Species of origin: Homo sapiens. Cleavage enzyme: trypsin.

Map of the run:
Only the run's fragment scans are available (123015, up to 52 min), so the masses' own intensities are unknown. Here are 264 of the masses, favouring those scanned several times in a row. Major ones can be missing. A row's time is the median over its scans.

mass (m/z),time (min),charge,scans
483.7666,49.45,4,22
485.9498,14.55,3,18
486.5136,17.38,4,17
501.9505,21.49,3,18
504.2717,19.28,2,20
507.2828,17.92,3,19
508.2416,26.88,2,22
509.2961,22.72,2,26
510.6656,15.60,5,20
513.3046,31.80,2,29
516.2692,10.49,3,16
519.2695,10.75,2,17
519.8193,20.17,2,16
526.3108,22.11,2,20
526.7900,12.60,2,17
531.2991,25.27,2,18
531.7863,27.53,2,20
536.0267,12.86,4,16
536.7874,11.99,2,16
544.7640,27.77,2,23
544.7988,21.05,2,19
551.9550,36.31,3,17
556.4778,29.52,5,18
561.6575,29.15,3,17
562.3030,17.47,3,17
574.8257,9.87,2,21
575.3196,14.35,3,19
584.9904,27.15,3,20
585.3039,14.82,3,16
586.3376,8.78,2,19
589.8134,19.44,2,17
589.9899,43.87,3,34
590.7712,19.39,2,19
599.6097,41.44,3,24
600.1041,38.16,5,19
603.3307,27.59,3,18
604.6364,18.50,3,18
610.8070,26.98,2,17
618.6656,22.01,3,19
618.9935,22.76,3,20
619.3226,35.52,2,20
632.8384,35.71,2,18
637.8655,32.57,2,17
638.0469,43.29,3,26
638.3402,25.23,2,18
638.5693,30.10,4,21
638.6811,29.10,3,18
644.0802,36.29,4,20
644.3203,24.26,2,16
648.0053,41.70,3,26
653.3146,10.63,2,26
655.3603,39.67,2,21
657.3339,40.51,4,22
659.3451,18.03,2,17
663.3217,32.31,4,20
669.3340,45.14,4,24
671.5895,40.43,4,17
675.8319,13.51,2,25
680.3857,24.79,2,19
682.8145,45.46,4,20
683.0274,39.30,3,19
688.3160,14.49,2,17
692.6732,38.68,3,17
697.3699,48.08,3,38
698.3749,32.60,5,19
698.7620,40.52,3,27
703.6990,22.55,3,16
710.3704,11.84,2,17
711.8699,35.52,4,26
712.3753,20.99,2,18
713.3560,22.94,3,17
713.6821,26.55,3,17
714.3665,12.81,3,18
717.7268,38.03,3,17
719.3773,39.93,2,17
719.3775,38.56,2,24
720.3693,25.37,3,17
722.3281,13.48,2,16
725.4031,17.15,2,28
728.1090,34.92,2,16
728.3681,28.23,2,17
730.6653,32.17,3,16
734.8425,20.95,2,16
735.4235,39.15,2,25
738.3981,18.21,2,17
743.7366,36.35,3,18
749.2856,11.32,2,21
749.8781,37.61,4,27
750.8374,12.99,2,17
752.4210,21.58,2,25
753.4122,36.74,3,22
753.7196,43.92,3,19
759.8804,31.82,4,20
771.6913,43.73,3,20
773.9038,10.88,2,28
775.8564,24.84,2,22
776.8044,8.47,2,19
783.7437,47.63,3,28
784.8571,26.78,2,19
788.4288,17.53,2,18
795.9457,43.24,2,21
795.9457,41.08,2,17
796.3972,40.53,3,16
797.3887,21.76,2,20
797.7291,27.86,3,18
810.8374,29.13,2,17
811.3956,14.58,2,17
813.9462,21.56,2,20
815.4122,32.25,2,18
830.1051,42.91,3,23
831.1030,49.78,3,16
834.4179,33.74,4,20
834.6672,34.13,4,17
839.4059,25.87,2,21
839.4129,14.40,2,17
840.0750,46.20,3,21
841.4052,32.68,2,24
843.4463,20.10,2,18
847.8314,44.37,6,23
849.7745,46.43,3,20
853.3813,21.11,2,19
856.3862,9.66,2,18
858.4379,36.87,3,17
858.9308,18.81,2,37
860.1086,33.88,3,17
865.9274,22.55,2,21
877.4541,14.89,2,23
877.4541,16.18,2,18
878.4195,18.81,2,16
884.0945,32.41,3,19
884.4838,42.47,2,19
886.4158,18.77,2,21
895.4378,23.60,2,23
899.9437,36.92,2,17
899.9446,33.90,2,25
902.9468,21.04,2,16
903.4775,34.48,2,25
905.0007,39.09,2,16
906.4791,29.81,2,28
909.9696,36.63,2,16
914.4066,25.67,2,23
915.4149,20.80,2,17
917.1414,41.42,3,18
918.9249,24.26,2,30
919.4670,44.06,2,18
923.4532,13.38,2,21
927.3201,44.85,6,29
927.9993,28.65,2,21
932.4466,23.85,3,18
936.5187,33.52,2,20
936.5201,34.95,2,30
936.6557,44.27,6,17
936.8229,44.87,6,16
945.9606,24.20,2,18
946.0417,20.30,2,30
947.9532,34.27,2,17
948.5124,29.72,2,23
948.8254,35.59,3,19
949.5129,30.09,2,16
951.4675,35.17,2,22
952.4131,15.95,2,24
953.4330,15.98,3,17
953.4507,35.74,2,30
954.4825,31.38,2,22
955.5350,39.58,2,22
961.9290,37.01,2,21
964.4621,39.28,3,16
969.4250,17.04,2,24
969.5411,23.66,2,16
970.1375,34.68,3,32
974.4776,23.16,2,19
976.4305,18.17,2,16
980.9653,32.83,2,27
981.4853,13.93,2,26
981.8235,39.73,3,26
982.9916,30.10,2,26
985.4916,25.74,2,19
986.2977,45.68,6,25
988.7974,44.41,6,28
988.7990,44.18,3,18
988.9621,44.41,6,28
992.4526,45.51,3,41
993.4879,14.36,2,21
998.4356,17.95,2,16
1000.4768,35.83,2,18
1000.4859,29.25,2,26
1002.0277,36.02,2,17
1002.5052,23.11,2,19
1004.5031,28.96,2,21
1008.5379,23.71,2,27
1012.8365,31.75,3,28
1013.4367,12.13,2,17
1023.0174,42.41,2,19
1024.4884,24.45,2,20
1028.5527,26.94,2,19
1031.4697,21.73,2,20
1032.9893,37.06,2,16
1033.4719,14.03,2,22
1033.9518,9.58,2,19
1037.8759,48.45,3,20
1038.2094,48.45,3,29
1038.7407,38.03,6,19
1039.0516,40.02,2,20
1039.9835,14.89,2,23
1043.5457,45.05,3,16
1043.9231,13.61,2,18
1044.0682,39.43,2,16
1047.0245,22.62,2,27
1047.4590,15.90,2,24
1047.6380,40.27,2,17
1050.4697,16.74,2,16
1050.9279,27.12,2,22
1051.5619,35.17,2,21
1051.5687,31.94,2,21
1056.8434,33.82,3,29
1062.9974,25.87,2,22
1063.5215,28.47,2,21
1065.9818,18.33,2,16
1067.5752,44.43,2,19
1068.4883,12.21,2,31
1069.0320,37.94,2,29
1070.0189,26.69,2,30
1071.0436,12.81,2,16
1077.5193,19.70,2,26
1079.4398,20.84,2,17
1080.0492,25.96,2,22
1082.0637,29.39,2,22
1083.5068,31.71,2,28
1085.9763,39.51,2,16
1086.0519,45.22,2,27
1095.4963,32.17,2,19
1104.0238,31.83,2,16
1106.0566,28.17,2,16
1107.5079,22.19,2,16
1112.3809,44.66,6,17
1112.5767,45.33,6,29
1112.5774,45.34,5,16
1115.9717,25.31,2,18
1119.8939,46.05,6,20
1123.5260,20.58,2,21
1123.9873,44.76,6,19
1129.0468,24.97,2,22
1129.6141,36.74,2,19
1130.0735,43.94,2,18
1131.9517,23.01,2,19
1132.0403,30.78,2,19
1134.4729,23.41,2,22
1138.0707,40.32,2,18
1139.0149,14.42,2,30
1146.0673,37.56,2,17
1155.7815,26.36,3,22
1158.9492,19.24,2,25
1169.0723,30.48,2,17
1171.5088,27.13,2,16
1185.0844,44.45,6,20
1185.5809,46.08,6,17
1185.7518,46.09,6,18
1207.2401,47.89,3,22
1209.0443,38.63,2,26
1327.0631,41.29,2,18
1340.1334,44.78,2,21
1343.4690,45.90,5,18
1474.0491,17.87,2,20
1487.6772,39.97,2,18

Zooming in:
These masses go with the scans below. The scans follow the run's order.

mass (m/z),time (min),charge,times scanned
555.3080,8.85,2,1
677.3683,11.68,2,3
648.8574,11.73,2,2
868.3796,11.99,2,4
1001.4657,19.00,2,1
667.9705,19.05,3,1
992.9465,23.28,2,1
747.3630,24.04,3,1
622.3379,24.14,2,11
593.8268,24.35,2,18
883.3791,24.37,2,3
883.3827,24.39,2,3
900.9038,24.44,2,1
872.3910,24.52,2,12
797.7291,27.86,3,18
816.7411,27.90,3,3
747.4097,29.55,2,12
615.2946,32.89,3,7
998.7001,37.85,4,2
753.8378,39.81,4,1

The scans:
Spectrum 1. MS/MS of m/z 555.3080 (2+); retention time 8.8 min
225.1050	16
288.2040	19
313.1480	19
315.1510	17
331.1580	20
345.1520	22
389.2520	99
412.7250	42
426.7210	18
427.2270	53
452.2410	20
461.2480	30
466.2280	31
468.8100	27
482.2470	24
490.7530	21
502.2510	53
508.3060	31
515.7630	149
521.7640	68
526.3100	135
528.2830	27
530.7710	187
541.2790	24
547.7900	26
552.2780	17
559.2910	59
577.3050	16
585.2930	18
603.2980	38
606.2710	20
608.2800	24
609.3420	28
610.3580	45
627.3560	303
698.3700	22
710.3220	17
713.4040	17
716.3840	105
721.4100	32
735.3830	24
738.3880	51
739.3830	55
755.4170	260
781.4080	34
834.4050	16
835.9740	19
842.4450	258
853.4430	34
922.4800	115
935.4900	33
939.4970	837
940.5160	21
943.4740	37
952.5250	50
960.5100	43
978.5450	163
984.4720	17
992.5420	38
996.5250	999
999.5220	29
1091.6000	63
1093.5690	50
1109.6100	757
Candidates, best first:
1) IGPSQTHTIR: firm, 99%
Fragment ions: 288.2040: y2; 313.1480: PSQ internal; 389.2520: y3; 412.7250: y7-H2O 2+; 461.2480: y8-H2O 2+; 466.2280: b5-NH3; 508.3060: y4-H2O; 526.3100: y4; 609.3420: y5-H2O; 627.3560: y5; 738.3880: y6-NH3; 755.4170: y6; 842.4450: y7; 922.4800: y8-NH3; 935.4900: b9; 939.4970: y8; 996.5250: y9; 1109.6100: precursor

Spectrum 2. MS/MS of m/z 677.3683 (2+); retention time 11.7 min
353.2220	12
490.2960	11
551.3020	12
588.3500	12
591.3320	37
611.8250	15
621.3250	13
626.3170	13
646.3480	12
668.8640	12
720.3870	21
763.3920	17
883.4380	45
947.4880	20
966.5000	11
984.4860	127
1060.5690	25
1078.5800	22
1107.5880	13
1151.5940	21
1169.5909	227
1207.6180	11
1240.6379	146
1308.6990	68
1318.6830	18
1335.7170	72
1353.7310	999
Candidates, best first:
1) LAK[+57.0215]TYETTLEK: good, 90%
Fragment ions: 353.2220: b3-NH3; 490.2960: y4; 591.3320: y5; 611.8250: y10-H2O 2+; 668.8640: precursor-NH3 2+; 720.3870: y6; 763.3920: b6; 883.4380: y7; 947.4880: b8-H2O; 984.4860: y8; 1060.5690: b9-H2O; 1078.5800: b9; 1151.5940: y9-H2O; 1169.5909: y9; 1207.6180: b10; 1240.6379: y10; 1353.7310: precursor

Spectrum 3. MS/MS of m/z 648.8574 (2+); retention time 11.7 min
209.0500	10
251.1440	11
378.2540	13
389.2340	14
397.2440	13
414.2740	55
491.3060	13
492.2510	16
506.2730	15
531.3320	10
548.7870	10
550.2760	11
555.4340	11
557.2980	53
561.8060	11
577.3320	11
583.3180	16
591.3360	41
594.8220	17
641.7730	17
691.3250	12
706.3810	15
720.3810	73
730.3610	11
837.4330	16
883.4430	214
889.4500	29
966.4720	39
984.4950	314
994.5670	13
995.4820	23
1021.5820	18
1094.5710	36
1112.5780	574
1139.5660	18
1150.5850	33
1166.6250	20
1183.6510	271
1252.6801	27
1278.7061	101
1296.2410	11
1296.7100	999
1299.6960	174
Relative to scan 2, this peptide measures about 57.02 Da lighter. Recurring here: scan 2's y5, y6, y7 and y8. Shifted by that mass: that scan's b6 to 706.3810, b10 to 1150.5850, y9 to 1112.5780.
Candidates, best first:
1) LAKTYETTLEK: firm, 99%
Fragment ions: 389.2340: y3; 397.2440: b4-NH3; 414.2740: b4; 577.3320: b5; 583.3180: y10-H2O 2+; 591.3360: y5; 706.3810: b6; 720.3810: y6; 883.4430: y7; 966.4720: y8-H2O; 984.4950: y8; 1094.5710: y9-H2O; 1112.5780: y9; 1150.5850: b10; 1296.7100: precursor

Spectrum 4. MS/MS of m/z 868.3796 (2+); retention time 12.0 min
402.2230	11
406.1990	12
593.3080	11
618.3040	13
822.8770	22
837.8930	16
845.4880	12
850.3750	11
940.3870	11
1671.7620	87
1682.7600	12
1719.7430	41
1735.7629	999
Candidates, best first:
1) AYSDM[+15.9949]REANYIGSDK: tentative, 60%
Fragment ions: 406.1990: y4; 940.3870: b8; 1735.7629: precursor

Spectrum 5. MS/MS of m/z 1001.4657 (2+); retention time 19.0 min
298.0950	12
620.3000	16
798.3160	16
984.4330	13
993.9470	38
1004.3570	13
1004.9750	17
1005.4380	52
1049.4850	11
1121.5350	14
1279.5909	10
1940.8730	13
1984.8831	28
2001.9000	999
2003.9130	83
Candidates, best first:
1) C[+57.0215]HSANLNGVYYSGPYTAK: tentative, 60%
Fragment ions: 298.0950: b2; 1049.4850: y9; 2001.9000: precursor

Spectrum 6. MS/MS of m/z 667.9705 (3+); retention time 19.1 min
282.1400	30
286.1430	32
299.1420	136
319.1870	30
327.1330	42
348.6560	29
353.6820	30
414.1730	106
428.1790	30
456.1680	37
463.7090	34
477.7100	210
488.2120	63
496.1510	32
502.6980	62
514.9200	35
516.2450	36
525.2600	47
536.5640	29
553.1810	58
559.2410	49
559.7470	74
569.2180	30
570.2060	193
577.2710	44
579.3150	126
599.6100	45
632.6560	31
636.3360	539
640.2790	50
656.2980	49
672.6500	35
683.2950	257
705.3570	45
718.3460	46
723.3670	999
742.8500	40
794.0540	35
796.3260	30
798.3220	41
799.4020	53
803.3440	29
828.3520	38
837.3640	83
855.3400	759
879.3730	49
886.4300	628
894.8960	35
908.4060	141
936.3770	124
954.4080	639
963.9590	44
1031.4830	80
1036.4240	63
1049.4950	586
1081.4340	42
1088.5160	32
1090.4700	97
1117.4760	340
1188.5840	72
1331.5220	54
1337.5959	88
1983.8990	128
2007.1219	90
Candidates, best first:
1) C[+57.0215]HSANLNGVYYSGPYTAK: good, 90%
Fragment ions: 299.1420: YY-CO internal; 327.1330: YY internal; 456.1680: b4; 516.2450: y9-H2O 2+; 553.1810: b5-NH3; 570.2060: b5; 579.3150: y5; 636.3360: y6; 640.2790: b11 2+; 683.2950: b6; 705.3570: y7-H2O; 723.3670: y7; 886.4300: y8; 1031.4830: y9-H2O; 1049.4950: y9

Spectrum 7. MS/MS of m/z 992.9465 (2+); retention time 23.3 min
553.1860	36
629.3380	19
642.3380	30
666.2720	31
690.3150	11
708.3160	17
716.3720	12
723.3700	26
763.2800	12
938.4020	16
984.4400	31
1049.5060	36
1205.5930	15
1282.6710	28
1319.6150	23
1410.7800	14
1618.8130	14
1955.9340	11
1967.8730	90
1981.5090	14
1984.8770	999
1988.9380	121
Candidates, best first:
1) C[+39.9949]HSANLNGVYYSGPYTAK: speculative, 35%
Fragment ions: 553.1860: b5; 666.2720: b6; 723.3700: y7; 763.2800: b7-NH3; 984.4400: precursor-NH3 2+; 1049.5060: y9; 1205.5930: y11

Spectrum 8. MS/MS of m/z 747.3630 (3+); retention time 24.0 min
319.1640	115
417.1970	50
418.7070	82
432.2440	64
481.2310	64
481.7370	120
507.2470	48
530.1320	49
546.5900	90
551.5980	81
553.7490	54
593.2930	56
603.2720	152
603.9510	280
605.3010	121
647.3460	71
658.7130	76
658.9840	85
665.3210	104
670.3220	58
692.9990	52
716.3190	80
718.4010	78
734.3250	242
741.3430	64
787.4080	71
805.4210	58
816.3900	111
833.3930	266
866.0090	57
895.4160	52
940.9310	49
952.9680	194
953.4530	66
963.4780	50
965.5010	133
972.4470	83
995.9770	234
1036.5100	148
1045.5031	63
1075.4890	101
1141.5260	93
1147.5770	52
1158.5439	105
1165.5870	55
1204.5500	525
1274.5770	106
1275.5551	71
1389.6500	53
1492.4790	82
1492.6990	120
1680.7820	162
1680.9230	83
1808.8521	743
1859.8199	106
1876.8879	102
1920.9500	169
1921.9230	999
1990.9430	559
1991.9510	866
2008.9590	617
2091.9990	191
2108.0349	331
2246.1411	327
Candidates, best first:
1) AHYGGFTVQNEANKYQISVN: firm, 99%
Fragment ions: 319.1640: y3; 417.1970: b8 2+; 432.2440: y4; 481.2310: b9 2+; 716.3190: b7-H2O; 734.3250: b7; 833.3930: b8; 952.9680: b17-NH3 2+; 965.5010: y8; 995.9770: b18-H2O 2+; 1045.5031: b19-H2O 2+; 1075.4890: b10; 1147.5770: y10-H2O; 1165.5870: y10; 1204.5500: b11; 1275.5551: b12; 1389.6500: y12-H2O; 1680.7820: b15; 1808.8521: b16; 1921.9230: b17; 1990.9430: b18-H2O; 1991.9510: b18-NH3; 2008.9590: b18; 2108.0349: b19

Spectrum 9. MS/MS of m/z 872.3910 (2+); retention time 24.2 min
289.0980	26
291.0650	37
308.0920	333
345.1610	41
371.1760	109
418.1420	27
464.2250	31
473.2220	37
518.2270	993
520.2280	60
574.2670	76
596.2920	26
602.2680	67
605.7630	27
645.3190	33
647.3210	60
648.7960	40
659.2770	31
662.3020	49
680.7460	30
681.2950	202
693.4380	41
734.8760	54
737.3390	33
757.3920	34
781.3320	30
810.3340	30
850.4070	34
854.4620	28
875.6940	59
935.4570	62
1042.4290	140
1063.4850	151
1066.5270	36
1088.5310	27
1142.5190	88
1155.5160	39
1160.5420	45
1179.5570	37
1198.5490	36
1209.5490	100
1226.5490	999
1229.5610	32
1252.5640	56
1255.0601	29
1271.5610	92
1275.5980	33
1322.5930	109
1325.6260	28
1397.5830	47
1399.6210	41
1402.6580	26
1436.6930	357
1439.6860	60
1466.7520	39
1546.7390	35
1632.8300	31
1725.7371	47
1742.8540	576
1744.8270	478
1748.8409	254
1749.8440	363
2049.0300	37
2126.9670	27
Candidates, best first:
1) AIC[+57.0215]QEGKFEYPIC[+57.0215]E: firm, 99%
Fragment ions: 289.0980: C[+57.0215]Q internal; 308.0920: y2; 345.1610: b3; 371.1760: PIC[+57.0215] internal; 418.1420: C[+57.0215]QE internal; 473.2220: b4; 518.2270: y4; 574.2670: a5; 602.2680: b5; 659.2770: b6; 662.3020: b11 2+; 681.2950: y5; 810.3340: y6; 1063.4850: b9; 1142.5190: y9; 1198.5490: a10; 1226.5490: b10; 1271.5610: y10; 1399.6210: y11; 1436.6930: b12

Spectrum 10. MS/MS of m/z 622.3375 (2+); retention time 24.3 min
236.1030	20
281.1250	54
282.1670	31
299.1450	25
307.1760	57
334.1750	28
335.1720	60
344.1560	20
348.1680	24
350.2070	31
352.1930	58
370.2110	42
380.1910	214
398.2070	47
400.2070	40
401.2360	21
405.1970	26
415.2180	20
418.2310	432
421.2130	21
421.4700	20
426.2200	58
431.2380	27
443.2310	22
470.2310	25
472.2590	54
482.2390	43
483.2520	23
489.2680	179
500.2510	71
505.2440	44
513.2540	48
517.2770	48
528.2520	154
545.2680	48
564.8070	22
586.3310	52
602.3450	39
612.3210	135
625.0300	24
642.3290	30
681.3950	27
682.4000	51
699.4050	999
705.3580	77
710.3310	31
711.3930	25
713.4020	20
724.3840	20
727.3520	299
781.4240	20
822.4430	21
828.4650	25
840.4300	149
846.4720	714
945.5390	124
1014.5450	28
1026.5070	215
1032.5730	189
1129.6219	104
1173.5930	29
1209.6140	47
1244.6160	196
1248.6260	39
Candidates, best first:
1) [+57.0215]-GPSVFPLAPSSK: good, 85%
Fragment ions: 281.1250: b3-H2O; 334.1750: SVF internal; 350.2070: y7 2+; 370.2110: a4; 380.1910: b4-H2O; 398.2070: b4; 418.2310: y4; 489.2680: y5; 517.2770: a5; 545.2680: b5; 602.3450: y6; 642.3290: b6; 681.3950: y7-H2O; 699.4050: y7; 828.4650: y8-H2O; 846.4720: y8; 945.5390: y9; 1014.5450: y10-H2O; 1032.5730: y10; 1129.6219: y11

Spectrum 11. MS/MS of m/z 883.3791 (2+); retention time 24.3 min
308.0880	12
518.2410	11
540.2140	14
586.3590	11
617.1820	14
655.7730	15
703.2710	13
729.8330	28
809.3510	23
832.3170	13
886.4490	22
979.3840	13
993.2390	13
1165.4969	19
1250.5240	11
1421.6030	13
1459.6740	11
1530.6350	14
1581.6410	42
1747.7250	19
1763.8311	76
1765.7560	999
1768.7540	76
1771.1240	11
Candidates, best first: unidentified

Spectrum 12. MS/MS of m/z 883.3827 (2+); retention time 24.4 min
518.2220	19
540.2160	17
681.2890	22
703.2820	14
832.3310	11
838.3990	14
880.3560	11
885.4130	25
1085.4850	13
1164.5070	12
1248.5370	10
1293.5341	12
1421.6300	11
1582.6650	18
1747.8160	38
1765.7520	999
Candidates, best first:
1) AIC[+57.0215]QEGKFEYPIC[+57.0215]E with a sodium ion in place of a proton (+21.982 Da); the site is not settled: tentative, 40%
Fragment ions: 518.2220: y4; 681.2890: y5; 832.3310: y6; 1085.4850: b9; 1164.5070: y9; 1248.5370: b10; 1293.5341: y10; 1421.6300: y11; 1765.7520: precursor

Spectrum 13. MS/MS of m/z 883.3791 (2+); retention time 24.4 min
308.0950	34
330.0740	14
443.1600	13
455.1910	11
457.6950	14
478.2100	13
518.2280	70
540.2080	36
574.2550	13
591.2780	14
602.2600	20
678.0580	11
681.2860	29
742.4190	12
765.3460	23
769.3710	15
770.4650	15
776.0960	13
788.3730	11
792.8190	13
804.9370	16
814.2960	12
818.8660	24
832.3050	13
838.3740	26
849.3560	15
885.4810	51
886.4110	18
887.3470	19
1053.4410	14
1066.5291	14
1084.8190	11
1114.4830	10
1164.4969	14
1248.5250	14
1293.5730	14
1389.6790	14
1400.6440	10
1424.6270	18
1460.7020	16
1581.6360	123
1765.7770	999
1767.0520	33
Candidates, best first:
1) AIC[+57.0215]QEGKFEYPIC[+57.0215]E with a sodium ion in place of a proton (+21.982 Da) (unlocalised): tentative, 40%
Fragment ions: 330.0740: y2; 443.1600: y3; 540.2080: y4; 602.2600: b5; 769.3710: b7-H2O; 814.2960: y6-H2O; 832.3050: y6; 1164.4969: y9; 1581.6360: y12

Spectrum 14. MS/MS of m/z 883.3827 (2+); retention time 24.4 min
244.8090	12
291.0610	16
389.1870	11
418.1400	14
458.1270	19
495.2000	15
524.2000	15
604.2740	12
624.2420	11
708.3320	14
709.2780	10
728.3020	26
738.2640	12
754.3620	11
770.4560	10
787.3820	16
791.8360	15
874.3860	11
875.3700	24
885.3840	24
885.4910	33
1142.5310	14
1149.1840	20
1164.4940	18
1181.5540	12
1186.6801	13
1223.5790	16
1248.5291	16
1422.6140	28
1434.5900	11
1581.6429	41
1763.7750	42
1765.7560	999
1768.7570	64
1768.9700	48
Candidates, best first:
1) AIC[+57.0215]QEGKFEYPIC[+57.0215]E + a sodium ion in place of a proton (+21.982 Da) (site open): tentative, 40%
Fragment ions: 787.3820: b7; 874.3860: precursor-H2O 2+; 1164.4940: y9; 1248.5291: b10; 1581.6429: y12; 1765.7560: precursor

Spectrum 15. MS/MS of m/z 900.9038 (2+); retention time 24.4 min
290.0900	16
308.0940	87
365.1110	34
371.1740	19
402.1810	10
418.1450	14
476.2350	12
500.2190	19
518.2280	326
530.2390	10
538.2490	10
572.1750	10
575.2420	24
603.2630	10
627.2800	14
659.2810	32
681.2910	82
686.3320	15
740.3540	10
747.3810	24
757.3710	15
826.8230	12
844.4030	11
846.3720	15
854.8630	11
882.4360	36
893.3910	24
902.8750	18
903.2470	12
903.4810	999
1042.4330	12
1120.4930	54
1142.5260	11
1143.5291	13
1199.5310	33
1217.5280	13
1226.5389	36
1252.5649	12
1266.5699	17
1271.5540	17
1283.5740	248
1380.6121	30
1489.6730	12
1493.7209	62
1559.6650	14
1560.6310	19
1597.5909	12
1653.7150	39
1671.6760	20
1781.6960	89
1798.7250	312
Against scan 9, this peptide measures about 57.03 Da heavier. The peaks in common include that scan's y2, y4, y5, y9 and y10. Shifted by that mass: that scan's b3 to 402.1810, b4 to 530.2390, b5 to 659.2810, b9 to 1120.4930, b10 to 1283.5740.
Candidates, best first:
1) [+57.0215]-AIC[+57.0215]QEGKFEYPIC[+57.0215]E: fair, 70%
Fragment ions: 308.0940: y2; 371.1740: PIC[+57.0215] internal; 402.1810: b3; 500.2190: y4-H2O; 518.2280: y4; 530.2390: b4; 627.2800: y10-H2O 2+; 659.2810: b5; 681.2910: y5; 844.4030: b7; 1120.4930: b9; 1142.5260: y9; 1143.5291: y9 13C; 1266.5699: b10-NH3; 1271.5540: y10; 1283.5740: b10; 1380.6121: b11; 1493.7209: b12; 1559.6650: y12; 1653.7150: b13

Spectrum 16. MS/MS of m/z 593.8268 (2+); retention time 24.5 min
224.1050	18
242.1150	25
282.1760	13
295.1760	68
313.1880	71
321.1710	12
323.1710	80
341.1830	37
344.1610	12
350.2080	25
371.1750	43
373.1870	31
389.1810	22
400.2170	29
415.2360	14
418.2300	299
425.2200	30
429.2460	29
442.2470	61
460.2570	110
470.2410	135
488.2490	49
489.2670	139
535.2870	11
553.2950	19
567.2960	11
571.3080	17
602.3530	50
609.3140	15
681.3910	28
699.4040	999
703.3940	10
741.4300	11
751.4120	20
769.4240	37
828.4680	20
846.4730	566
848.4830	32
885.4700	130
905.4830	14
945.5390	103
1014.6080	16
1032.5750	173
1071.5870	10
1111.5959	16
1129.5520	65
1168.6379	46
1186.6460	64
Against scan 10, the neutral mass is about 57.02 Da lighter. Shared peaks include that scan's y4, y5, y6, y7, y7 2+, y8, y9 and y10. Moved by the same mass: that scan's b4 to 341.1830, b5 to 488.2490.
Candidates, best first:
1) GPSVFPLAPSSK: firm, 99%
Fragment ions: 224.1050: b3-H2O; 242.1150: b3; 313.1880: a4; 323.1710: b4-H2O; 341.1830: b4; 350.2080: y7 2+; 400.2170: y4-H2O; 418.2300: y4; 460.2570: a5; 470.2410: b5-H2O; 488.2490: b5; 489.2670: y5; 553.2950: PLAPSS internal; 567.2960: b6-H2O; 602.3530: y6; 681.3910: y7-H2O; 699.4040: y7; 741.4300: a8; 751.4120: b8-H2O; 769.4240: b8; 828.4680: y8-H2O; 846.4730: y8; 945.5390: y9; 1032.5750: y10; 1186.6460: precursor

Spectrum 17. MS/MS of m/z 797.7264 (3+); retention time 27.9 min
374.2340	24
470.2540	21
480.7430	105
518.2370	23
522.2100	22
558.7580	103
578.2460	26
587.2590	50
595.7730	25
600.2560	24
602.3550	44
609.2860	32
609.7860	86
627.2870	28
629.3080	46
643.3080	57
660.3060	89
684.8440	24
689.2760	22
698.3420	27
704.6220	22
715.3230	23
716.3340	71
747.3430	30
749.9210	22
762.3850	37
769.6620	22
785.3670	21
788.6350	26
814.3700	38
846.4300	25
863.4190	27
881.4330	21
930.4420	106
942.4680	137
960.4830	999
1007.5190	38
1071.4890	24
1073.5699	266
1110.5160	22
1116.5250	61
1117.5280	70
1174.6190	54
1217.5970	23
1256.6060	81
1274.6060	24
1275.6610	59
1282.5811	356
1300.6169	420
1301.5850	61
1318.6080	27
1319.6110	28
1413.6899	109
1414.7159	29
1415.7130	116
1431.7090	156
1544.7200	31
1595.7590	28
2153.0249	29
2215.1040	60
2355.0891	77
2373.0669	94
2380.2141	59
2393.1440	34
Candidates, best first:
1) KIQC[+57.0215]VDGEWTTLPTC[+57.0215]VEQVK: good, 90%
Fragment ions: 374.2340: y3; 480.7430: y8 2+; 558.7580: b9 2+; 602.3550: y5; 609.2860: b10 2+; 762.3850: y6; 863.4190: y7; 930.4420: b8; 942.4680: y8-H2O; 960.4830: y8; 1073.5699: y9; 1116.5250: b9; 1117.5280: b9 13C; 1174.6190: y10; 1275.6610: y11; 1300.6169: b11-H2O; 1301.5850: b11-NH3; 1318.6080: b11; 1319.6110: b11 13C; 1413.6899: b12-H2O; 1431.7090: b12

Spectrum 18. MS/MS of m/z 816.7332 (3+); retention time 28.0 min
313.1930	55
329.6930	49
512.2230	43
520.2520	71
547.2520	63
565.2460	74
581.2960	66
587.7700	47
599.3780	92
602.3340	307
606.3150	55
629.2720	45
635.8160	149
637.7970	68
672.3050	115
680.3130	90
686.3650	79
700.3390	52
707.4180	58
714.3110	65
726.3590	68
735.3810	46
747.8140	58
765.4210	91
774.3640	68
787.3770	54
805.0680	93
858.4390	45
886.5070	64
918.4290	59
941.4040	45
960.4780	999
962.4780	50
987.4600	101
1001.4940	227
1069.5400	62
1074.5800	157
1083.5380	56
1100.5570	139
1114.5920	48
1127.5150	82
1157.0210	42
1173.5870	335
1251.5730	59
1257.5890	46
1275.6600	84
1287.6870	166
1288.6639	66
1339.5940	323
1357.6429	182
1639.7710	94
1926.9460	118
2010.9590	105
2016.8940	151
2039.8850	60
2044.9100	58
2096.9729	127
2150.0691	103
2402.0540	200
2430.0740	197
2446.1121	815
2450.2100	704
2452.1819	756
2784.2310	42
Candidates, best first:
1) [+57.0215]-KIQC[+57.0215]VDGEWTTLPTC[+57.0215]VEQVK: speculative, 20%
2) K[+57.0215]IQC[+57.0215]VDGEWTTLPTC[+57.0215]VEQVK: speculative, 15%
The peaks do not settle the modification site.
Fragment ions for the leading candidate: 629.2720: b10-NH3 2+; 637.7970: b10 2+; 686.3650: b5; 787.3770: y13-NH3 2+; 960.4780: y8; 987.4600: b8; 1275.6600: y11; 1357.6429: b11-H2O

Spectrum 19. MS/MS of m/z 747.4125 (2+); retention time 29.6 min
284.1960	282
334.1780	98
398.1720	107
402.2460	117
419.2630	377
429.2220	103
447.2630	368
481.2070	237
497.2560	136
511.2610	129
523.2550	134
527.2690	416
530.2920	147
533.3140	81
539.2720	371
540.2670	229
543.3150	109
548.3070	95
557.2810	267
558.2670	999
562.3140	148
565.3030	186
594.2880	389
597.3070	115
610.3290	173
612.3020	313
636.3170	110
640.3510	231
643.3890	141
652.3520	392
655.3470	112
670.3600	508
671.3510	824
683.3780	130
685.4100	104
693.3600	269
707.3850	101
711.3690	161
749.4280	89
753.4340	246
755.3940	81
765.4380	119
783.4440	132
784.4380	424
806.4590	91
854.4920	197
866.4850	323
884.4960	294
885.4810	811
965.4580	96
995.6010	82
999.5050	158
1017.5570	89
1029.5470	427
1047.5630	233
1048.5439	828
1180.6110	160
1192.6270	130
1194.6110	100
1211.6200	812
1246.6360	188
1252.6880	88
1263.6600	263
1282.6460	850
Candidates, best first:
1) LVAYYTLIGAS[-18.0106]GQR: good, 85%
Fragment ions: 284.1960: b3; 334.1780: VAY internal; 398.1720: AYY internal; 419.2630: a4; 429.2220: y4; 447.2630: b4; 539.2720: y6-H2O; 557.2810: y6; 597.3070: y11-NH3 2+; 610.3290: b5; 652.3520: y7-H2O; 670.3600: y7; 683.3780: a6; 693.3600: b6-H2O; 711.3690: b6; 765.4380: y8-H2O; 783.4440: y8; 806.4590: b7-H2O; 866.4850: y9-H2O; 884.4960: y9; 1029.5470: y10-H2O; 1047.5630: y10; 1192.6270: y11-H2O; 1263.6600: y12-H2O

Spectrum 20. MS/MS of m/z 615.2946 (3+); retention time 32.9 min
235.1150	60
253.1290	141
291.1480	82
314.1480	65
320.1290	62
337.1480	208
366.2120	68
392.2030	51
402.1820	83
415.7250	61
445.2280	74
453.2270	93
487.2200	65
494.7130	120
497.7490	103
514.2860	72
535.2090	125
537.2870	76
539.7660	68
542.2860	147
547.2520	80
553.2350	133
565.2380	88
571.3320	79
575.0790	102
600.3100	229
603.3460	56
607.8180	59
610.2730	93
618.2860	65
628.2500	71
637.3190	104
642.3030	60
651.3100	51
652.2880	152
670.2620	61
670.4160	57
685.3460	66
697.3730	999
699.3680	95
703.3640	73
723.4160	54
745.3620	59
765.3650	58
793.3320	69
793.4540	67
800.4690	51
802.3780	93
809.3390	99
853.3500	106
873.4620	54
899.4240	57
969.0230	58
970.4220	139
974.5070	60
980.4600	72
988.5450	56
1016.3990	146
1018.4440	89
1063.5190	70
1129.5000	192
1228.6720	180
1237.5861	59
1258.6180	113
Candidates, best first:
1) EPQDTYHYLPFSLPH: good, 90%
Fragment ions: 253.1290: y2; 337.1480: b3-H2O; 366.2120: y3; 565.2380: TYHY internal; 600.3100: y5; 637.3190: y10 2+; 697.3730: y6; 745.3620: y12 2+; 853.3500: b7-H2O; 1016.3990: b8-H2O; 1129.5000: b9-H2O

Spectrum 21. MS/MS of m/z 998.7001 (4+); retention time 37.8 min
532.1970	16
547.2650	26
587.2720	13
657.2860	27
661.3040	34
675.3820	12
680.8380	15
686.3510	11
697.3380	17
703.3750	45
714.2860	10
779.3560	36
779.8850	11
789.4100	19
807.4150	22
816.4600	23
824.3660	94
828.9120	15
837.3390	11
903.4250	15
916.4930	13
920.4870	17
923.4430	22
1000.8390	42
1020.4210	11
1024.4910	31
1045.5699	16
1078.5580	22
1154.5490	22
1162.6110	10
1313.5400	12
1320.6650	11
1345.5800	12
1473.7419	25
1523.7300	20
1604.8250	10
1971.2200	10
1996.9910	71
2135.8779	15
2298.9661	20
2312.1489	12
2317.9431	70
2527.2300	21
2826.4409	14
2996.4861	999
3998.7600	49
Candidates, best first:
1) AALGYNILTQEDAQSVYDASYYGGQC[+57.0215]ETVYNGEWR: good, 90%
Fragment ions: 547.2650: y4; 657.2860: y10 2+; 661.3040: y5; 675.3820: a7; 686.3510: b7-NH3; 703.3750: b7; 816.4600: b8; 824.3660: y6; 923.4430: y7; 1020.4210: y17 2+; 1024.4910: y8; 1045.5699: b10; 1313.5400: y10; 2317.9431: y19
Apparently also in the isolation window: VADALTNAVAHVDDMPNALSALSDLHAHK, 3+, precursor 999.50. Ions: 807.4150: y7; 1078.5580: y10; 1604.8250: y15; 2312.1489: y22; 2527.2300: y24

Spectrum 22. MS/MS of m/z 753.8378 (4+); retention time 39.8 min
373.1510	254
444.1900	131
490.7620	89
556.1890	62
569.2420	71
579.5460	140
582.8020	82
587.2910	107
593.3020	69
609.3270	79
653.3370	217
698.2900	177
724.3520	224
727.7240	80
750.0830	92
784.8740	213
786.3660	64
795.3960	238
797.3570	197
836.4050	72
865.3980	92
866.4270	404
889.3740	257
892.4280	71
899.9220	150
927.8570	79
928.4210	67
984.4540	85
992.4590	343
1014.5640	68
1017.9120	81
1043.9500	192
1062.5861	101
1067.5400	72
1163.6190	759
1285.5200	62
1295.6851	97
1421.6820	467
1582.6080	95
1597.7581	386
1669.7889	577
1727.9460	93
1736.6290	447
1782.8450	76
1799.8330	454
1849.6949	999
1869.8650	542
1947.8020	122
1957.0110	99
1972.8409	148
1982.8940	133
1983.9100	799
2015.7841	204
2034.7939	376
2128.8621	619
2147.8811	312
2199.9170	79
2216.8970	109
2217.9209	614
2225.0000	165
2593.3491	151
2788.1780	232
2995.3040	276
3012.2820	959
Candidates, best first:
1) SHC[+57.0215]IAEVENDEM[+15.9949]PADLPSLAADFVESK, carrying a sodium ion in place of a proton (+21.982 Da) at an undetermined site: speculative, 30%
2) SHC[+57.0215]IAEVENDEMP[+15.9949]ADLPSLAADFVESK + a sodium ion in place of a proton (+21.982 Da) (site open): speculative, 5%
The peaks do not settle the modification site.
Fragment ions for the leading candidate: 569.2420: b5; 609.3270: y5; 698.2900: b6; 724.3520: y6; 795.3960: y7; 797.3570: b7; 866.4270: y8; 1043.9500: y19 2+; 1736.6290: b15; 1849.6949: b16; 1972.8409: y18; 2015.7841: b18-H2O; 2128.8621: b19-H2O; 2199.9170: b20-H2O; 2217.9209: b20; 2788.1780: y25

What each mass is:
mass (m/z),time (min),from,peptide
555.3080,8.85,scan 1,IGPSQTHTIR
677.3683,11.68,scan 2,LAK[+57.0215]TYETTLEK
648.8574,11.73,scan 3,LAKTYETTLEK
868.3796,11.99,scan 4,AYSDM[+15.9949]REANYIGSDK (uncertain)
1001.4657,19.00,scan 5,C[+57.0215]HSANLNGVYYSGPYTAK (uncertain)
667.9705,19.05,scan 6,C[+57.0215]HSANLNGVYYSGPYTAK
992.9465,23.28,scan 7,C[+39.9949]HSANLNGVYYSGPYTAK (only a guess)
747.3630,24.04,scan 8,AHYGGFTVQNEANKYQISVN
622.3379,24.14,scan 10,[+57.0215]-GPSVFPLAPSSK
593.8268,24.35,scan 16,GPSVFPLAPSSK
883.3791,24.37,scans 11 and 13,"AIC[+57.0215]QEGKFEYPIC[+57.0215]E, carrying a sodium ion in place of a proton (+21.982 Da) at an undetermined site (only a guess)"
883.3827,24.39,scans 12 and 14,"AIC[+57.0215]QEGKFEYPIC[+57.0215]E and a sodium ion in place of a proton (+21.982 Da), position not fixed by the fragments (only a guess)"
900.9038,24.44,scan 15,[+57.0215]-AIC[+57.0215]QEGKFEYPIC[+57.0215]E (uncertain)
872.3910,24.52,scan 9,AIC[+57.0215]QEGKFEYPIC[+57.0215]E
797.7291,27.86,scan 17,KIQC[+57.0215]VDGEWTTLPTC[+57.0215]VEQVK
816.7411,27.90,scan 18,[+57.0215]-KIQC[+57.0215]VDGEWTTLPTC[+57.0215]VEQVK (only a guess)
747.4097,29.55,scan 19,LVAYYTLIGAS[-18.0106]GQR
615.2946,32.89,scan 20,EPQDTYHYLPFSLPH
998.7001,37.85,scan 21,AALGYNILTQEDAQSVYDASYYGGQC[+57.0215]ETVYNGEWR
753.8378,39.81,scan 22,"SHC[+57.0215]IAEVENDEM[+15.9949]PADLPSLAADFVESK, carrying a sodium ion in place of a proton (+21.982 Da) at an undetermined site (only a guess)"